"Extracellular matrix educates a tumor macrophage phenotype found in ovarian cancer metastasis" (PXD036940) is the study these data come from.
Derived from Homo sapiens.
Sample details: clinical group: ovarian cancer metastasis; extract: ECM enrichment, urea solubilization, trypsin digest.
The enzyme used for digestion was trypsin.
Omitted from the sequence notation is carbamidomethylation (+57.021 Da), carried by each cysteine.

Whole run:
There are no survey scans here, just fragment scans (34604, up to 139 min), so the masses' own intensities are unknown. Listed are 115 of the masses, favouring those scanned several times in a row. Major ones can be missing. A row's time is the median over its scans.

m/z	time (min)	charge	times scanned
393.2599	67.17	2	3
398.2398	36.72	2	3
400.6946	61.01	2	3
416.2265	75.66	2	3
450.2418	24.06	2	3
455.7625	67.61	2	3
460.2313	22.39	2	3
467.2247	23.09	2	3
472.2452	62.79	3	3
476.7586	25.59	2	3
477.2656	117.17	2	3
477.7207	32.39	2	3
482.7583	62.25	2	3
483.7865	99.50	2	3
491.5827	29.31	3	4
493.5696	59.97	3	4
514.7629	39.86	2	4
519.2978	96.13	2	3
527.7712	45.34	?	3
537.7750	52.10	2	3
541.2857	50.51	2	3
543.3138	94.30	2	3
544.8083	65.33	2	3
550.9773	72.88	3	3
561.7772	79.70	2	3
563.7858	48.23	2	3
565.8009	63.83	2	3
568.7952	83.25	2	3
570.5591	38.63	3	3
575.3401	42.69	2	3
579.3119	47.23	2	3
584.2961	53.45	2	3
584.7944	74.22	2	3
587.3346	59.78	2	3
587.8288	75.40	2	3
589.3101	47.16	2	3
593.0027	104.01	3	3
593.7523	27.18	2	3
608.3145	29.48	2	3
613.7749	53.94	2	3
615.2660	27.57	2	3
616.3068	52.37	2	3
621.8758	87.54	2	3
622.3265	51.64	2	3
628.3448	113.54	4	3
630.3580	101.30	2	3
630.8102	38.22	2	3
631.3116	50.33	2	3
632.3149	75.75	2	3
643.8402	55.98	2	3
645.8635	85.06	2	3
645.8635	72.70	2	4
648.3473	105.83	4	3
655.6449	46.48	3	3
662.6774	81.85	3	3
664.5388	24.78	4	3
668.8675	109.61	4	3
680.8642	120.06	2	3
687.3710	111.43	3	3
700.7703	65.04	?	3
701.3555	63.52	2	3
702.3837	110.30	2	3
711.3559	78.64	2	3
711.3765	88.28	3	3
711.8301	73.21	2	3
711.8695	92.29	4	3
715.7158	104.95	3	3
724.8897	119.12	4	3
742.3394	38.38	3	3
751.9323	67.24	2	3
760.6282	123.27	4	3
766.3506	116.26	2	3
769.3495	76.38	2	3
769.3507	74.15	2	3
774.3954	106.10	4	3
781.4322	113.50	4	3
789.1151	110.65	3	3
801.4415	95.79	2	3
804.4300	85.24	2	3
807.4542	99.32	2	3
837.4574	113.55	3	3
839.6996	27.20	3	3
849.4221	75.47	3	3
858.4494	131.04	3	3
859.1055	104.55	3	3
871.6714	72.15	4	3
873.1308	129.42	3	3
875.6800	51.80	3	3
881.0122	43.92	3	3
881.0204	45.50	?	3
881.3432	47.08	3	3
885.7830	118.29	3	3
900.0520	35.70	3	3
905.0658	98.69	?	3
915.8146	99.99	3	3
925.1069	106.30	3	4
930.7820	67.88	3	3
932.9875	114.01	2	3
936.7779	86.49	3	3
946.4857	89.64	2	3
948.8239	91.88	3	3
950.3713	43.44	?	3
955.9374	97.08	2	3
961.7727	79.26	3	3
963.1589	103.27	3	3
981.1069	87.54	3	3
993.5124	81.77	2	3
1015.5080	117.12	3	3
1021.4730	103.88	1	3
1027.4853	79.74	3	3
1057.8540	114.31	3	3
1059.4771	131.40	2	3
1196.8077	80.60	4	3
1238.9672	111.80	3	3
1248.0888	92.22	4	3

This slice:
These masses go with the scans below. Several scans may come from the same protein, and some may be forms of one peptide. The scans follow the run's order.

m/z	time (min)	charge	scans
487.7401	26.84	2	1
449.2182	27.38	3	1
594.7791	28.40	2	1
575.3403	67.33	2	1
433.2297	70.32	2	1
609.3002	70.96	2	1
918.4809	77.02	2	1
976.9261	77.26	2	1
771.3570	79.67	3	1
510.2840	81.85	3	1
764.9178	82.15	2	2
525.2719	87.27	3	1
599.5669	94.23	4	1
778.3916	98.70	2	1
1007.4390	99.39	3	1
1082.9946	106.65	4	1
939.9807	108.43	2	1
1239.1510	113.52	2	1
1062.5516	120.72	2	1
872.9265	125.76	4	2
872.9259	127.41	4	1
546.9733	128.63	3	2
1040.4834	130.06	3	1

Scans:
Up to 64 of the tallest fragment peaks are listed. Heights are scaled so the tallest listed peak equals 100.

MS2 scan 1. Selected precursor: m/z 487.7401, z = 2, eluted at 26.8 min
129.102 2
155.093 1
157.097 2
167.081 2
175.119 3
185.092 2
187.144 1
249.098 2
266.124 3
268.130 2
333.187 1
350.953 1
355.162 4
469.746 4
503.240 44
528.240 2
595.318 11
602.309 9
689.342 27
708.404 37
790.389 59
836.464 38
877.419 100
Assigned peaks: a2 157.097, b2-18 167.081, y1 175.119, b2 185.092, b3-18 268.130, b4-18 355.162, y4 503.240, y5 602.309, y6 689.342, y7 790.389, y8 877.419
Suggested sequence: PSTSVPCAR
Estimated probability: 99%
From: Laminin subunit alpha-4 (LAMA4, Q16363)

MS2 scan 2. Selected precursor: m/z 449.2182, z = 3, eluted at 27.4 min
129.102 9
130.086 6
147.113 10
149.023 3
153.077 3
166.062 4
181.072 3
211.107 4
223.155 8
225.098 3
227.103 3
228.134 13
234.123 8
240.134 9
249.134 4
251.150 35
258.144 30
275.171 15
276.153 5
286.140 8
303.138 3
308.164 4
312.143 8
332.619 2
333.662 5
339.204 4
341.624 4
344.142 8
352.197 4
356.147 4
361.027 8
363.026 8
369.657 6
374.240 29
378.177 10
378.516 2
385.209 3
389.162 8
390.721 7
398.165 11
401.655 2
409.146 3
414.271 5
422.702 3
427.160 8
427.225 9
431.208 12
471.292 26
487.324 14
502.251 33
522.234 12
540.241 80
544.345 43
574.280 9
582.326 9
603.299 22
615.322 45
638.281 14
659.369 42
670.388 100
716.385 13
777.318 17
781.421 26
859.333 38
Assigned peaks: y1-18 129.102, y1-17 130.086, y1 147.113, a2 223.155, internal HS 225.098, internal VQ 228.134, b2 251.150, y2-17 258.144, y2 275.171, internal N(deam)GL 286.140, b6^2+ 344.142, y3 374.240, internal N(deam)GLV 385.209, b7^2+ 401.655, internal HSSD 427.160, y4 487.324, b5-18 522.234, b5 540.241, y5 544.345, y6 659.369, b8 859.333
Suggested sequence: LHSSDM(ox)N(deam)GLVQK
Estimated probability: 99%
From: Laminin subunit alpha-4 (LAMA4, Q16363)

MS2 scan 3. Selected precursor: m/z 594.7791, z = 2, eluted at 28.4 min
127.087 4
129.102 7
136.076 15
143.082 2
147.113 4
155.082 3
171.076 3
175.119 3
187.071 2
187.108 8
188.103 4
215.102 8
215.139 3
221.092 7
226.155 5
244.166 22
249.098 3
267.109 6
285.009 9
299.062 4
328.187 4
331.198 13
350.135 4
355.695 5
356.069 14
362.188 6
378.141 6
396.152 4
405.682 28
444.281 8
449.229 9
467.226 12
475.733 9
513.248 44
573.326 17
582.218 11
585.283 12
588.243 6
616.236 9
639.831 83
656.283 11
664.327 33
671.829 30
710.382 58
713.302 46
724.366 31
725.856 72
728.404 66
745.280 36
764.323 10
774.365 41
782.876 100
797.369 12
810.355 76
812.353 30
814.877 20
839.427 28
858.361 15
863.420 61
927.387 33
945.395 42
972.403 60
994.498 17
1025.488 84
Assigned peaks: y1-18 129.102, Y immonium 136.076, y1 147.113, b2 221.092, y2-18 226.155, y2 244.166, y3 331.198, b3 350.135, y6^2+ 355.695, internal EEH-18 378.141, internal EEH 396.152, y4 444.281, internal HELS 467.226, y8-18^2+ 475.733, y9^2+ 513.248, y5 573.326, a5 588.243, b5 616.236, y6 710.382, b6 745.280, y7 839.427, b7 858.361, b8-18 927.387, b8 945.395, y9 1025.488
Suggested sequence: YGEEHELSPK
Estimated probability: 99%
From: Laminin subunit alpha-4 (LAMA4, Q16363)

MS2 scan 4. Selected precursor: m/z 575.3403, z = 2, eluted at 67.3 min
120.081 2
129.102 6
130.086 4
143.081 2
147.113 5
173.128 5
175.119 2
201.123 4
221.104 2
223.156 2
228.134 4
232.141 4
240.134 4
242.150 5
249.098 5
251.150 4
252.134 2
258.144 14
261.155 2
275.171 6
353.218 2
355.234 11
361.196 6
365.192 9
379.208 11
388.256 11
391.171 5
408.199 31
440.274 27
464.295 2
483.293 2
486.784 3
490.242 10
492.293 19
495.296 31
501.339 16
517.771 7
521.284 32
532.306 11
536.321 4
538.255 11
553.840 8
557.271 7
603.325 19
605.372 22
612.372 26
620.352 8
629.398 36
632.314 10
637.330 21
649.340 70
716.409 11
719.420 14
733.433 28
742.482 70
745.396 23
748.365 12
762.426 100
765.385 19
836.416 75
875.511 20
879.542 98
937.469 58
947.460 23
Assigned peaks: y1-18 129.102, y1-17 130.086, b1 143.081, y1 147.113, internal HI-28 223.156, internal IQ 242.150, internal HI 251.150, y2-17 258.144, y2 275.171, internal IQL 355.234, internal QHI 379.208, y3 388.256, b3-17 391.171, b3 408.199, y7^2+ 440.274, internal QLLQ 483.293, internal HIQL 492.293, y4 501.339, b4 521.284, y5-17 612.372, y5 629.398, b5-17 632.314, b5 649.340, y6 742.482, b6-17 745.396, b6 762.426, b7 875.511, y7 879.542
Suggested sequence: (carb)-VQHIQLLQK
Estimated probability: 90%
From: Fibrinogen alpha chain (FGA, P02671)

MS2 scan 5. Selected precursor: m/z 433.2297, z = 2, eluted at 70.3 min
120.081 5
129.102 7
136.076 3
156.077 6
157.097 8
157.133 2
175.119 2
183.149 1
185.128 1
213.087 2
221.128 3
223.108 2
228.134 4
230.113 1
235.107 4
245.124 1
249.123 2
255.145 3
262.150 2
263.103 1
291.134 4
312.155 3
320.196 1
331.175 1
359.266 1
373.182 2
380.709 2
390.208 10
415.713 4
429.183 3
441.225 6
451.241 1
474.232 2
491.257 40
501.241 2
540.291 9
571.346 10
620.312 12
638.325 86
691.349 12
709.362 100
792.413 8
Assigned peaks: F immonium 120.081, a1 129.102, b1 157.097, y1 175.119, internal FT-28 221.128, b2 228.134, internal TQ 230.113, y2-17 245.124, internal FT 249.123, y2 262.150, y3-17 373.182, y3 390.208, y4-17 474.232, y4 491.257, y5-18 620.312, y5 638.325, y6 709.362
Suggested sequence: (carb)-LAFTQSR
Estimated probability: 90%
From: Laminin subunit alpha-4 (LAMA4, Q16363)

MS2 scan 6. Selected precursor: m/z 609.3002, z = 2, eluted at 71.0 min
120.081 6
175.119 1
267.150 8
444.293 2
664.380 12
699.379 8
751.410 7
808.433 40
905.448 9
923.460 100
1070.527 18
Assigned peaks: F immonium 120.081, y1 175.119, a2 267.150, y4 444.293, y6 664.380, y7 751.410, y8 808.433, y9-18 905.448, y9 923.460, y10 1070.527
Suggested sequence: FFDGSGYAVVR
Estimated probability: 99%
From: Laminin subunit alpha-4 (LAMA4, Q16363)

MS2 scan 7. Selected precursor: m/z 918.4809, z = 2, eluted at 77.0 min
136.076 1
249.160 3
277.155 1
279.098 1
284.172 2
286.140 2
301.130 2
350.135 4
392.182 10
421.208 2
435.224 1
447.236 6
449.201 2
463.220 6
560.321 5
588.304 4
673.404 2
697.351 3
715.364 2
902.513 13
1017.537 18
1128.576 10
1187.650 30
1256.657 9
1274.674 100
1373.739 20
Assigned peaks: Y immonium 136.076, a2 249.160, b2 277.155, internal YD 279.098, y2 284.172, internal DAV 286.140, internal YH 301.130, internal YDA 350.135, b3 392.182, a4 435.224, y3 447.236, internal YDAV 449.201, b4 463.220, y4 560.321, y5 673.404, y7 902.513, y8 1017.537, y10 1187.650, y11-18 1256.657, y11 1274.674, y12 1373.739
Suggested sequence: IYDAVSGIDTQIIYHK
Estimated probability: 99%
From: Laminin subunit alpha-4 (LAMA4, Q16363)

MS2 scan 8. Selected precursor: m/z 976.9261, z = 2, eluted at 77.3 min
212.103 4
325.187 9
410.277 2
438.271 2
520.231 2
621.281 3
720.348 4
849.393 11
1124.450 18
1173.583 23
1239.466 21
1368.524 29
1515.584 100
Assigned peaks: b2 212.103, b3 325.187, a4 410.277, b4 438.271, y4 520.231, y5 621.281, y6 720.348, y7 849.393, y9 1124.450, y10 1239.466, y11 1368.524, y12 1515.584
Suggested sequence: PNLIFEDCDEVTGQCR
Estimated probability: 99%
From: Laminin subunit alpha-4 (LAMA4, Q16363)

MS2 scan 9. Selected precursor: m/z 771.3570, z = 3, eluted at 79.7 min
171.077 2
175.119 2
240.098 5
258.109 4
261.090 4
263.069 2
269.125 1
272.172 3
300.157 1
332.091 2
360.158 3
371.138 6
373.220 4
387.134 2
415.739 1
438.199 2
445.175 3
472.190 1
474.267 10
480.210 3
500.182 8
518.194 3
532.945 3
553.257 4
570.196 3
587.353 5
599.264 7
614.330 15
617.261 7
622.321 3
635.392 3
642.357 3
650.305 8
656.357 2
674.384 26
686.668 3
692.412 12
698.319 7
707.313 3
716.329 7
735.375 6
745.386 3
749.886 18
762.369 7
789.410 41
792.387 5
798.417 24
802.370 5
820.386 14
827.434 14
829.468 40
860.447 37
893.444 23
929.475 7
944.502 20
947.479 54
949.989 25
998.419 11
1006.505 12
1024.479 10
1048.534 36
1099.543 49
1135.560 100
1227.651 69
Assigned peaks: y1 175.119, b2-18 240.098, b2 258.109, internal ME 261.090, y2 272.172, internal TTP 300.157, internal MEV 360.158, b3-18 371.138, y3 373.220, y4 474.267, b4-18 500.182, b4 518.194, y5 587.353, b5 617.261, y6 674.384, b6-18 698.319, b6 716.329, y7 789.410, y8 860.447, y9-18 929.475, y9 947.479, y10 1048.534, y11 1135.560
Suggested sequence: EQMEVVNM(ox)SLSTSADSLTTPR
Estimated probability: 90%
From: Laminin subunit alpha-4 (LAMA4, Q16363)

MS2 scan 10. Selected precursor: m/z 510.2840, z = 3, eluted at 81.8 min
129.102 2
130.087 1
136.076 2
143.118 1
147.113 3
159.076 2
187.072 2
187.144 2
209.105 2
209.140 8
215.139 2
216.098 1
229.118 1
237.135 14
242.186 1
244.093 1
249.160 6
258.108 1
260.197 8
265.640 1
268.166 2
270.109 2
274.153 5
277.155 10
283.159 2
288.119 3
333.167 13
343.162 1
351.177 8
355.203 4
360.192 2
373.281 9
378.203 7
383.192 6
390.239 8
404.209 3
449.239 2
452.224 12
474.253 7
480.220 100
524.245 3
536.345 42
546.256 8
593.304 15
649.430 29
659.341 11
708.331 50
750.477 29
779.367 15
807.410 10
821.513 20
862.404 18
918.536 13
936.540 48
Assigned peaks: y1-18 129.102, y1-17 130.087, Y immonium 136.076, y1 147.113, internal N(deam)A-28 159.076, internal N(deam)A 187.072, y3^2+ 187.144, a2 209.140, internal TI 215.139, internal NE-28 216.098, internal IN(deam) 229.118, b2 237.135, y2-18 242.186, internal NE 244.093, internal IY-28 249.160, y2 260.197, internal N(deam)AT-18 270.109, internal IY 277.155, internal N(deam)AT 288.119, b3-18 333.167, internal VNE 343.162, b3 351.177, internal TIY-18 360.192, y3 373.281, internal TIY 378.203, internal IYL 390.239, internal ATIY 449.239, a4 452.224, b4 480.220, y4 536.345, b5 593.304, y5 649.430, b6 708.331, y6 750.477, b7 779.367, y7 821.513, b8-18 862.404, y8-18 918.536, y8 936.540
Suggested sequence: HVNEIN(deam)ATIYLLK
Estimated probability: 99%
From: Laminin subunit alpha-4 (LAMA4, Q16363)

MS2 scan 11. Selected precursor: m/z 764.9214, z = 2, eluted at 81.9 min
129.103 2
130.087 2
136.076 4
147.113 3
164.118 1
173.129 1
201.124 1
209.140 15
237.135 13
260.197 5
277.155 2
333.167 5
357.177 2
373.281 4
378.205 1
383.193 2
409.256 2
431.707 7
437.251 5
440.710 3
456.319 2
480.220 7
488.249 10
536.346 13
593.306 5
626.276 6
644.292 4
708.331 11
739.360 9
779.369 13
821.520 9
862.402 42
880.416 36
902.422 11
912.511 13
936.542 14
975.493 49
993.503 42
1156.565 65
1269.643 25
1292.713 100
The same neutral mass as scan 10, at another charge and at about the same time. Shared peaks include scan 10's b6, b7, y1, y2, y3, y4, y7 and y8.
Assigned peaks: y1-18 129.103, y1-17 130.087, Y immonium 136.076, y1 147.113, a2 209.140, b2 237.135, y2 260.197, internal IY 277.155, b3-18 333.167, internal NEI 357.177, y3 373.281, internal TIY 378.205, b8-18^2+ 431.707, b8^2+ 440.710, b4 480.220, b9-18^2+ 488.249, y4 536.346, b5 593.306, b6 708.331, b7 779.369, y7 821.520, b8-18 862.402, b8 880.416, y8 936.542, b9-18 975.493, b9 993.503, b10 1156.565, b11 1269.643, y11 1292.713
Suggested sequence: HVNEIN(deam)ATIYLLK
Estimated probability: 99%
From: Laminin subunit alpha-4 (LAMA4, Q16363)

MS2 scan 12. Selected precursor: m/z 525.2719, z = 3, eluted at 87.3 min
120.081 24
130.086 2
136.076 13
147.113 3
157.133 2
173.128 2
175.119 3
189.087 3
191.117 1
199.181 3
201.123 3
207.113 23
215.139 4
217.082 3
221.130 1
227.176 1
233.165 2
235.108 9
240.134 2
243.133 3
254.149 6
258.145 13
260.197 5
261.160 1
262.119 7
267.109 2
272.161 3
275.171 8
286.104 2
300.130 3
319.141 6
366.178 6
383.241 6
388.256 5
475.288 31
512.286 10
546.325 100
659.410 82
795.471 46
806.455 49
Assigned peaks: F immonium 120.081, y1-17 130.086, Y immonium 136.076, y1 147.113, internal SI-28 173.128, internal SI 201.123, a2 207.113, internal FI-28 233.165, b2 235.108, internal IAS-18 254.149, y2-17 258.145, internal FI 261.160, internal FN 262.119, internal IAS 272.161, y2 275.171, internal NGQ 300.130, internal FNG 319.141, y3 388.256, y4 475.288, y5 546.325, y6 659.410
Suggested sequence: AYFNGQSFIASIQK
Estimated probability: 99%
From: Laminin subunit alpha-4 (LAMA4, Q16363)

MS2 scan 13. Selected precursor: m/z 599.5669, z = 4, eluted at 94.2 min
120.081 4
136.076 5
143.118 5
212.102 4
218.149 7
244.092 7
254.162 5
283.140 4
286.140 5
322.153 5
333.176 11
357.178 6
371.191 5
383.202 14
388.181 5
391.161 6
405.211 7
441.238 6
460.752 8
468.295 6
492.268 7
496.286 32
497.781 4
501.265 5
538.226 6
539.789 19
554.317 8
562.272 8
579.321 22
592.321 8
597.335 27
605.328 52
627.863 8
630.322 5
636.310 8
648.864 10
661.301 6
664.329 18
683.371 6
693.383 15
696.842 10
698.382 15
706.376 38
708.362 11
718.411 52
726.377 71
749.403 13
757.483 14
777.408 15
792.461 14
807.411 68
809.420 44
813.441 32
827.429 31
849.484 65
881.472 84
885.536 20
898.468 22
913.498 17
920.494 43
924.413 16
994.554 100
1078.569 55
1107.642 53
Assigned peaks: F immonium 120.081, Y immonium 136.076, y2 218.149, internal DQ 244.092, b2 254.162, y3 333.176, b3 383.202, internal GSKN(deam) 388.181, internal DQF 391.161, b7-18^2+ 405.211, y8^2+ 441.238, a4 468.295, b4 496.286, y9^2+ 497.781, y10^2+ 554.317, b10-18^2+ 562.272, b5-18 579.321, b5 597.335, y6 605.328, y11^2+ 627.863, b11-17^2+ 636.310, y12-17^2+ 683.371, a6 698.382, b6-18 708.362, y7 718.411, b6 726.377, y13^2+ 749.403, b7-18 809.420, b7 827.429, y8 881.472, b8 898.468, y9 994.554, y10 1107.642
Suggested sequence: RPELTETADQFILYLGSKN(deam)AK
Estimated probability: 98%
From: Laminin subunit alpha-4 (LAMA4, Q16363)

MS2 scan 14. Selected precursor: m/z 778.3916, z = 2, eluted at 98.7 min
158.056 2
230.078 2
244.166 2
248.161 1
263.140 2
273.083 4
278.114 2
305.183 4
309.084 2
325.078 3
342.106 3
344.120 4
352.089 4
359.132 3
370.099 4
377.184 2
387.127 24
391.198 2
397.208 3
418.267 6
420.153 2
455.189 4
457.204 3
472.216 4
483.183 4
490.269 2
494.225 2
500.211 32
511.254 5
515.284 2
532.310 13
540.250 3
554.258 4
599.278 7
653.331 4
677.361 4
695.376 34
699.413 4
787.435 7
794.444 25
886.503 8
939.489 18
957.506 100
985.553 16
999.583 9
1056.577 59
Assigned peaks: b1 158.056, internal DN 230.078, y2 248.161, internal VY 263.140, b2 273.083, internal YN 278.114, y3 305.183, a3 359.132, b3-17 370.099, internal VYN 377.184, b3 387.127, internal YNL 391.198, y4 418.267, a4 472.216, b4-17 483.183, internal NLVY 490.269, b4 500.211, y5-17 515.284, y5 532.310, internal YVYN 540.250, b5 599.278, y6-18 677.361, y6 695.376, y7 794.444, y8-18 939.489, y8 957.506, y9 1056.577
Suggested sequence: (carb)-NDNLVYVYNLGTK
Estimated probability: 90%
From: Laminin subunit alpha-4 (LAMA4, Q16363)

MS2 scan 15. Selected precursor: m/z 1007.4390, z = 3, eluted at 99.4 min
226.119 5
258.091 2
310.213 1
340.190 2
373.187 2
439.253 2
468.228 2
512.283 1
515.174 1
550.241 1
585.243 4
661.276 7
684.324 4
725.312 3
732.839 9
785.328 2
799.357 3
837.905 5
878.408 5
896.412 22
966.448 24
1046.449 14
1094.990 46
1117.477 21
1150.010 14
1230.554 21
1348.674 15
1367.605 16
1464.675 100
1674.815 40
Assigned peaks: none
Suggested sequence: unidentified

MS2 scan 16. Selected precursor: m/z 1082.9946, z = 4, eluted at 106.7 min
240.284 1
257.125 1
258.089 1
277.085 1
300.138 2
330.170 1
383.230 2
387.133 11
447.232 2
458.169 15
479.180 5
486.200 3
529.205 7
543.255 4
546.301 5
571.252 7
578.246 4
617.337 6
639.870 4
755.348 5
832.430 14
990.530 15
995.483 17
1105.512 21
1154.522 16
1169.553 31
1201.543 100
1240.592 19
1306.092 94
Assigned peaks: internal QQ 257.125, internal M(ox)E 277.085, internal APM 300.138, y4 447.232, b4 479.180, internal PMAN(deam)N 529.205, y5 546.301, b5 578.246, y6 617.337, y8 832.430, y9 995.483, y20^2+ 1105.512, y12 1240.592, y23^2+ 1306.092
Suggested sequence: TTM(ox)EVQQATAPMAN(deam)NLTNWSQNLQHFDSSAYNTAVNSAR
Estimated probability: 35%
Other candidates: TTM(ox)EVQQATAPMANN(deam)LTNWSQNLQHFDSSAYNTAVNSAR (25%); TTM(ox)EVQQATAPMANNLTN(deam)WSQNLQHFDSSAYNTAVNSAR (10%); TTM(ox)EVQQ(deam)ATAPMANNLTNWSQNLQHFDSSAYNTAVNSAR (10%); something unlisted (20%)
From: Laminin subunit alpha-4 (LAMA4, Q16363), if the peptide is right

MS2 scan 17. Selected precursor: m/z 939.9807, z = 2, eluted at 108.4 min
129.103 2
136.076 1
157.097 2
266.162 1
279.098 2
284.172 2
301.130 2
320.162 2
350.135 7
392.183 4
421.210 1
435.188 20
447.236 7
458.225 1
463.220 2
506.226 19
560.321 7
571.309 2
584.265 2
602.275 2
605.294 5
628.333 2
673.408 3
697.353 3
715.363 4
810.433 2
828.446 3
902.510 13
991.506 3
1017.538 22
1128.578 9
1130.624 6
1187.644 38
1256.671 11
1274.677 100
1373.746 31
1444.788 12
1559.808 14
Against scan 7, the neutral mass is about 43.00 Da heavier. Shared peaks include that scan's y3, y4, y5, y7, y8, y10, y11 and y12. Shifted by that mass: that scan's b2 to 320.162, b3 to 435.188, b4 to 506.226.
Assigned peaks: a1 129.103, Y immonium 136.076, b1 157.097, y2-18 266.162, internal YD 279.098, y2 284.172, internal YH 301.130, b2 320.162, internal YDA 350.135, b3 435.188, y3 447.236, internal IDTQ 458.225, b4 506.226, y4 560.321, b5 605.294, y5 673.408, y7 902.510, y8 1017.538, y9 1130.624, y10 1187.644, y11-18 1256.671, y11 1274.677, y12 1373.746, y13 1444.788, y14 1559.808
Suggested sequence: (carb)-IYDAVSGIDTQIIYHK
Estimated probability: 85%
Other candidates: something unlisted (15%)
From: Laminin subunit alpha-4 (LAMA4, Q16363)

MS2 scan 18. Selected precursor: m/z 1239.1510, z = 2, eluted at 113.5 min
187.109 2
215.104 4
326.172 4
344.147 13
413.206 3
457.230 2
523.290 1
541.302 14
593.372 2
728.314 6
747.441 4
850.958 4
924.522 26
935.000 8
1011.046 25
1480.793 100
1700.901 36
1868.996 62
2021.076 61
Assigned peaks: a2 187.109, b2 215.104, internal PLD 326.172, b3 344.147, internal PLDS 413.206, b4 457.230, internal PLDSK 541.302, y5 593.372, y8 924.522, y18^2+ 1011.046, y13 1480.793, y18 2021.076
Suggested sequence: DVEIPLDSKPVSSWPAYFSIVK
Estimated probability: 90%
From: Laminin subunit alpha-4 (LAMA4, Q16363)

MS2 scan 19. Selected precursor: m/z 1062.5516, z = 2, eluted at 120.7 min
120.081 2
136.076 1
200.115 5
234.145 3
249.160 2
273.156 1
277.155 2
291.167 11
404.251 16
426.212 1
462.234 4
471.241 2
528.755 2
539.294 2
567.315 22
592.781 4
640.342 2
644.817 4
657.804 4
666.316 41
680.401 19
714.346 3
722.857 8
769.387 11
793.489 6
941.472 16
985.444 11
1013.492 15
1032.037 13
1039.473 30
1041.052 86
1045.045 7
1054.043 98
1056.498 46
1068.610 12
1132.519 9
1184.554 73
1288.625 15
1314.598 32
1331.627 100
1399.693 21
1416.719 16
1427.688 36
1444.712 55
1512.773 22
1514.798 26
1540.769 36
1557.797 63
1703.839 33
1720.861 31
Assigned peaks: none
Suggested sequence: unknown

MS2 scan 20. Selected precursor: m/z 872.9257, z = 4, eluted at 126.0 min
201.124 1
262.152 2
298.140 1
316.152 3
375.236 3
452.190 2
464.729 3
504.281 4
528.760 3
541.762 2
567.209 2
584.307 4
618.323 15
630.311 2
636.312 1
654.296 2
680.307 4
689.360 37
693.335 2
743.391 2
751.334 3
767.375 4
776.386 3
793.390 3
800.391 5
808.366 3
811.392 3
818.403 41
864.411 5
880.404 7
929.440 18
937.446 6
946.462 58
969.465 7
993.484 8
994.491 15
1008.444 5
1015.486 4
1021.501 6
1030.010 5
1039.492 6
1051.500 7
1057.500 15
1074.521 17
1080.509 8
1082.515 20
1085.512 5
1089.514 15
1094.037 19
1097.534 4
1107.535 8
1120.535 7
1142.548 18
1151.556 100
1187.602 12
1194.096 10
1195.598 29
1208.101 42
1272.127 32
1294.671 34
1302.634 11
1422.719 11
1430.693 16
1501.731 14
Assigned peaks: b2 201.124, y2 262.152, b3-18 298.140, b3 316.152, y3 375.236, internal DHAQ 452.190, y8-18^2+ 464.729, y4 504.281, y9-18^2+ 528.760, b10^2+ 541.762, y5 618.323, b6 630.311, y6 689.360, b7 743.391, b14^2+ 776.386, y7-18 800.391, y14-17^2+ 811.392, y7 818.403, y8-17 929.440, y8 946.462, y17^2+ 969.465, b18^2+ 994.491, b19-17^2+ 1021.501, b19^2+ 1030.010, y9-17 1057.500, y9 1074.521, b10 1082.515, y19-17^2+ 1089.514, b20^2+ 1094.037, b21-18^2+ 1142.548, b21^2+ 1151.556, y10 1187.602, b11 1195.598, b22^2+ 1208.101, b23^2+ 1272.127, b12 1294.671, y11 1302.634, b13 1422.719, y12 1430.693, y13 1501.731
Suggested sequence: LSN(deam)LSNLSHDLVQEAIDHAQDLQQEANELSR
Estimated probability: 95%
From: Laminin subunit alpha-4 (LAMA4, Q16363)

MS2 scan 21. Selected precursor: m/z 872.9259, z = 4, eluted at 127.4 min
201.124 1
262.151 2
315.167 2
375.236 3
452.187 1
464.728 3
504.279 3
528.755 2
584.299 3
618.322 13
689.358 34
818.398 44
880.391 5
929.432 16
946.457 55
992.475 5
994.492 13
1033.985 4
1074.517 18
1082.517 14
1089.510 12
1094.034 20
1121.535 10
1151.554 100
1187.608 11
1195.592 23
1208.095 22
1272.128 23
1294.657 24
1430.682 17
The same precursor as scan 20. A modification may sit on another residue here, which would move the fragments between the two sites. Shared peaks include that scan's y4, y5, y6, y7, y8, y9, y10 and y12.
Assigned peaks: b2 201.124, y2 262.151, b3 315.167, y3 375.236, internal DHAQ 452.187, y8-18^2+ 464.728, y4 504.279, y9-18^2+ 528.755, y5 618.322, y6 689.358, y7 818.398, y8-17 929.432, y8 946.457, b18^2+ 994.492, y18^2+ 1033.985, y9 1074.517, b10 1082.517, y19-17^2+ 1089.510, b20^2+ 1094.034, b21^2+ 1151.554, y10 1187.608, b11 1195.592, b22^2+ 1208.095, b23^2+ 1272.128, b12 1294.657, y12 1430.682
Suggested sequence: LSNLSN(deam)LSHDLVQEAIDHAQDLQQEANELSR
Estimated probability: 80%
Other candidates: LSN(deam)LSNLSHDLVQEAIDHAQDLQQEANELSR (5%); something unlisted (15%)
The peaks do not settle the modification site.
From: Laminin subunit alpha-4 (LAMA4, Q16363)

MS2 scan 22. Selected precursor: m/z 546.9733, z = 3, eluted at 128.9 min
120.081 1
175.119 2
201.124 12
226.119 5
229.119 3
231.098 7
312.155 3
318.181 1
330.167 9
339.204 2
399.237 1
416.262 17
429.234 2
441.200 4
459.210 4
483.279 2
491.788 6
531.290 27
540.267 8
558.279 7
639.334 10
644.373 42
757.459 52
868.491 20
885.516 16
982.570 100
Assigned peaks: y1 175.119, a2 201.124, internal PQ 226.119, b2 229.119, internal TE 231.098, b3-18 312.155, b3 330.167, internal PQL 339.204, y3-17 399.237, y3 416.262, internal TEVV 429.234, b4-18 441.200, b4 459.210, y8-17^2+ 483.279, y8^2+ 491.788, y4 531.290, b5-18 540.267, b5 558.279, b6-18 639.334, y5 644.373, y6 757.459, y7-17 868.491, y7 885.516, y8 982.570
Suggested sequence: N(deam)LTEVVPQLLDQLR
Estimated probability: 98%
From: Laminin subunit alpha-4 (LAMA4, Q16363)

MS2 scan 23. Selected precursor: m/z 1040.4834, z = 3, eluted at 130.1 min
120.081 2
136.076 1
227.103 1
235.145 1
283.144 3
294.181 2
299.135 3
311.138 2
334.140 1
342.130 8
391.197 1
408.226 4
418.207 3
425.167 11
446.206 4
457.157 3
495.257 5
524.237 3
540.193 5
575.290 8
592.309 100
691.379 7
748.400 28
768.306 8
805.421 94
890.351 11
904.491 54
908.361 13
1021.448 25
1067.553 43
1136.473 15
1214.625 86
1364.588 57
Assigned peaks: F immonium 120.081, Y immonium 136.076, internal PE 227.103, internal FY-28 283.144, y2 294.181, internal PSN 299.135, internal FY 311.138, b3 334.140, internal DPE 342.130, y3-17 391.197, y3 408.226, internal PSNF 446.206, internal DPED 457.157, y4 495.257, y5 592.309, y6 691.379, y7 748.400, y8 805.421, b9-18 890.351, y9 904.491, b9 908.361, b10 1021.448, y10 1067.553, b11 1136.473, y11 1214.625, b13 1364.588
Suggested sequence: GEFSGDDSLLDLDPEDTVFYVGGVPSNFK
Estimated probability: 99%
From: Laminin subunit alpha-4 (LAMA4, Q16363)

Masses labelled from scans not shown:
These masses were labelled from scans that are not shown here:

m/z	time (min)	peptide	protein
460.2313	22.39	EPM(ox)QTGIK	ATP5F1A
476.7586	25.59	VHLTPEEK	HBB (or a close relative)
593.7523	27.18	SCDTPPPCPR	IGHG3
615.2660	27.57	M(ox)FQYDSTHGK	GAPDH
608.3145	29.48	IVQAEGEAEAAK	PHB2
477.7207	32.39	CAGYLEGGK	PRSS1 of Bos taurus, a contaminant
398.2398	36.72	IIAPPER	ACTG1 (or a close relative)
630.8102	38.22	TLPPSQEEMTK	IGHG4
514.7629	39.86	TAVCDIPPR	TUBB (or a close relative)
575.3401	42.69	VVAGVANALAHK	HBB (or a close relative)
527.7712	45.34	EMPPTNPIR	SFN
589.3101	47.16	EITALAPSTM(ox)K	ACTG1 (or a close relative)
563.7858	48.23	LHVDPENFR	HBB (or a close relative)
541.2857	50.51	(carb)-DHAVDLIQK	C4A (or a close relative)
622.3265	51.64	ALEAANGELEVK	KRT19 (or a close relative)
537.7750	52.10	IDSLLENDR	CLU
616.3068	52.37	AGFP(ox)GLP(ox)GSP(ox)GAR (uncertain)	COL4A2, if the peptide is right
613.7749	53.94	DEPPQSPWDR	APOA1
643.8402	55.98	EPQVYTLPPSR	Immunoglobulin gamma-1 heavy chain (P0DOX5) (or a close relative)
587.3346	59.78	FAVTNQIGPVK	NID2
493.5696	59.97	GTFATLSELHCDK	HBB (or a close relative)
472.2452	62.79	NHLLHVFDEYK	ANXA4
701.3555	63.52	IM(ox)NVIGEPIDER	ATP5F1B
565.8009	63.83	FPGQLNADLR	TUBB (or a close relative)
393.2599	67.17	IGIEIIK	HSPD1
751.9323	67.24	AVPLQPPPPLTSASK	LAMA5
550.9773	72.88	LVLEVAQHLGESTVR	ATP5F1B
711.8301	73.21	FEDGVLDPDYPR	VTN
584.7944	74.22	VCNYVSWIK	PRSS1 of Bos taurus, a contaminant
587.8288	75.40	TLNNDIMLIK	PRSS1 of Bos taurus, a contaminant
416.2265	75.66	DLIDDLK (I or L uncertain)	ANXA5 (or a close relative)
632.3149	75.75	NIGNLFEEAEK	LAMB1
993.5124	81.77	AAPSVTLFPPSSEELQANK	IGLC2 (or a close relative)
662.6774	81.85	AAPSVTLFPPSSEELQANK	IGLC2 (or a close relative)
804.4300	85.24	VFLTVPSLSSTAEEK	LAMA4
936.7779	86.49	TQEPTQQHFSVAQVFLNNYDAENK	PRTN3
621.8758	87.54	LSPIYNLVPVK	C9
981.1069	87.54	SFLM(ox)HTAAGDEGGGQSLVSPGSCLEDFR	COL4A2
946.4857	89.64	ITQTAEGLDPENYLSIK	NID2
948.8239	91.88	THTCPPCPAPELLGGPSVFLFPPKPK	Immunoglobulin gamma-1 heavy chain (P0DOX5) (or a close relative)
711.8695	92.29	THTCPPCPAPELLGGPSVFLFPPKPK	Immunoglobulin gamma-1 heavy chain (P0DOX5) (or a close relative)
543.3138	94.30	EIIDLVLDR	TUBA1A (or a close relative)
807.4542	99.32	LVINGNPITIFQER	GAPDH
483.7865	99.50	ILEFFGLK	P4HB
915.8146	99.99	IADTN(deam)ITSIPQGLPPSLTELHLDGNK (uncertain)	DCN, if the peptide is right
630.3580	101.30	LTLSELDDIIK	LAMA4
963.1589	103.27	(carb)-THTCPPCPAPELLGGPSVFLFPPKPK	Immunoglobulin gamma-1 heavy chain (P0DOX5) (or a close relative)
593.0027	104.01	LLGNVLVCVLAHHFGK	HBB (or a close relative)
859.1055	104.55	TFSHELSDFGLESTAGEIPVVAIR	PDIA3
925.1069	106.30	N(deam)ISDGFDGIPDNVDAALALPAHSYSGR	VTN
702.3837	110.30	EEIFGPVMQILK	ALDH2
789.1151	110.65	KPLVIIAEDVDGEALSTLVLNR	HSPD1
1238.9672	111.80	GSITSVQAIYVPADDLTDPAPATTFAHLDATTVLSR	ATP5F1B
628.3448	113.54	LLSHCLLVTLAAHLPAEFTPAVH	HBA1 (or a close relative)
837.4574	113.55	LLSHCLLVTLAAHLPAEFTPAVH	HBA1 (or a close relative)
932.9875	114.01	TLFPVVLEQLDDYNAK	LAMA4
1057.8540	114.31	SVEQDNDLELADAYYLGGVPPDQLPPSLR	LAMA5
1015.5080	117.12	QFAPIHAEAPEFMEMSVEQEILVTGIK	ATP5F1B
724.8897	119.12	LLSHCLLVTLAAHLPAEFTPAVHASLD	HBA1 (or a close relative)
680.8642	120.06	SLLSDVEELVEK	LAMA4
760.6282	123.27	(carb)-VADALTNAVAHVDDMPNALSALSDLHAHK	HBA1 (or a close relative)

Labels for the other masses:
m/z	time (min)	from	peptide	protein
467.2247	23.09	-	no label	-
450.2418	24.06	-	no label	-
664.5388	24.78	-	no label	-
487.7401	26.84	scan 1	PSTSVPCAR	LAMA4
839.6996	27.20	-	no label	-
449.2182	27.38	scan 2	LHSSDM(ox)N(deam)GLVQK	LAMA4
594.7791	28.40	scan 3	YGEEHELSPK	LAMA4
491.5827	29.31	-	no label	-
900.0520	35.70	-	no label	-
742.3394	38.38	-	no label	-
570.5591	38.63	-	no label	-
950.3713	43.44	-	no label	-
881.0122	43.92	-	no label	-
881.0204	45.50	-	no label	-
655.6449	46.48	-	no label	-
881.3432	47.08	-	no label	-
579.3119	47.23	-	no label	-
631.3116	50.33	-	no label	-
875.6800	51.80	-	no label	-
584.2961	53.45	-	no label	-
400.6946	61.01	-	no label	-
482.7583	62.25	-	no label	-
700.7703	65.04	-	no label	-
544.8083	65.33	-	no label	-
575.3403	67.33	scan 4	(carb)-VQHIQLLQK	FGA
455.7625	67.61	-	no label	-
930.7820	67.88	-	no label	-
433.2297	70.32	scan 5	(carb)-LAFTQSR	LAMA4
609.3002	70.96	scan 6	FFDGSGYAVVR	LAMA4
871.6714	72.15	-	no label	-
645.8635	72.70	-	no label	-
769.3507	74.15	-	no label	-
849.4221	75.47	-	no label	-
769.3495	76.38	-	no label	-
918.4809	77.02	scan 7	IYDAVSGIDTQIIYHK	LAMA4
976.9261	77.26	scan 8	PNLIFEDCDEVTGQCR	LAMA4
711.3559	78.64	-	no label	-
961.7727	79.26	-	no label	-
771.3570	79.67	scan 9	EQMEVVNM(ox)SLSTSADSLTTPR	LAMA4
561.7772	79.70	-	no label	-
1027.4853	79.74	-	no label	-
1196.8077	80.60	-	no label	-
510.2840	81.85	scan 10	HVNEIN(deam)ATIYLLK	LAMA4
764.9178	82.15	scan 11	HVNEIN(deam)ATIYLLK	LAMA4
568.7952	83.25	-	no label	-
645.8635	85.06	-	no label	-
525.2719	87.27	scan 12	AYFNGQSFIASIQK	LAMA4
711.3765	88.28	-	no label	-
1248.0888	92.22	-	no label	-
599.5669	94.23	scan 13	RPELTETADQFILYLGSKN(deam)AK	LAMA4
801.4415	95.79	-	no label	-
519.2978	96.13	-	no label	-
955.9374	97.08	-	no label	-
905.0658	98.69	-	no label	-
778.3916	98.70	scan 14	(carb)-NDNLVYVYNLGTK	LAMA4
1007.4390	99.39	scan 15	no label	-
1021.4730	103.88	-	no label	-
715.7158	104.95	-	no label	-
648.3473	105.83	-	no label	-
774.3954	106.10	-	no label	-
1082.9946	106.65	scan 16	TTM(ox)EVQQATAPMAN(deam)NLTNWSQNLQHFDSSAYNTAVNSAR (only a guess)	LAMA4, if the peptide is right
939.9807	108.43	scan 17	(carb)-IYDAVSGIDTQIIYHK	LAMA4
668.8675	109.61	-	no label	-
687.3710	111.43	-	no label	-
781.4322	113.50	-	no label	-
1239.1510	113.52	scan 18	DVEIPLDSKPVSSWPAYFSIVK	LAMA4
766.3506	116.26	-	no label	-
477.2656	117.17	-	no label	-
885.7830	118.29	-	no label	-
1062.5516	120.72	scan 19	no label	-
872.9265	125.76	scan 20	LSN(deam)LSNLSHDLVQEAIDHAQDLQQEANELSR	LAMA4
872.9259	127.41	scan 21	LSNLSN(deam)LSHDLVQEAIDHAQDLQQEANELSR (site uncertain)	LAMA4
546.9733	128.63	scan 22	N(deam)LTEVVPQLLDQLR	LAMA4
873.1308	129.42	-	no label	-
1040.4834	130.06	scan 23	GEFSGDDSLLDLDPEDTVFYVGGVPSNFK	LAMA4
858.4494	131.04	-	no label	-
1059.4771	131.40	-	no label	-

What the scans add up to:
- Scans 1, 2, 3, 5, 6, 7, 8, 9, 10, 11, 12, 13, 14, 17, 18, 20, 21, 22 and 23: 16 peptides of Laminin subunit alpha-4 (LAMA4, Q16363). These scans cover residues 195-210, 310-322, 405-414, 525-545, 576-606, 608-619, 651-666, 787-800, 871-891, 901-935, 964-992, 1029-1037, 1040-1046, 1051-1061 and 1237-1250 of its 1823 residues. Scan 16 may belong here too.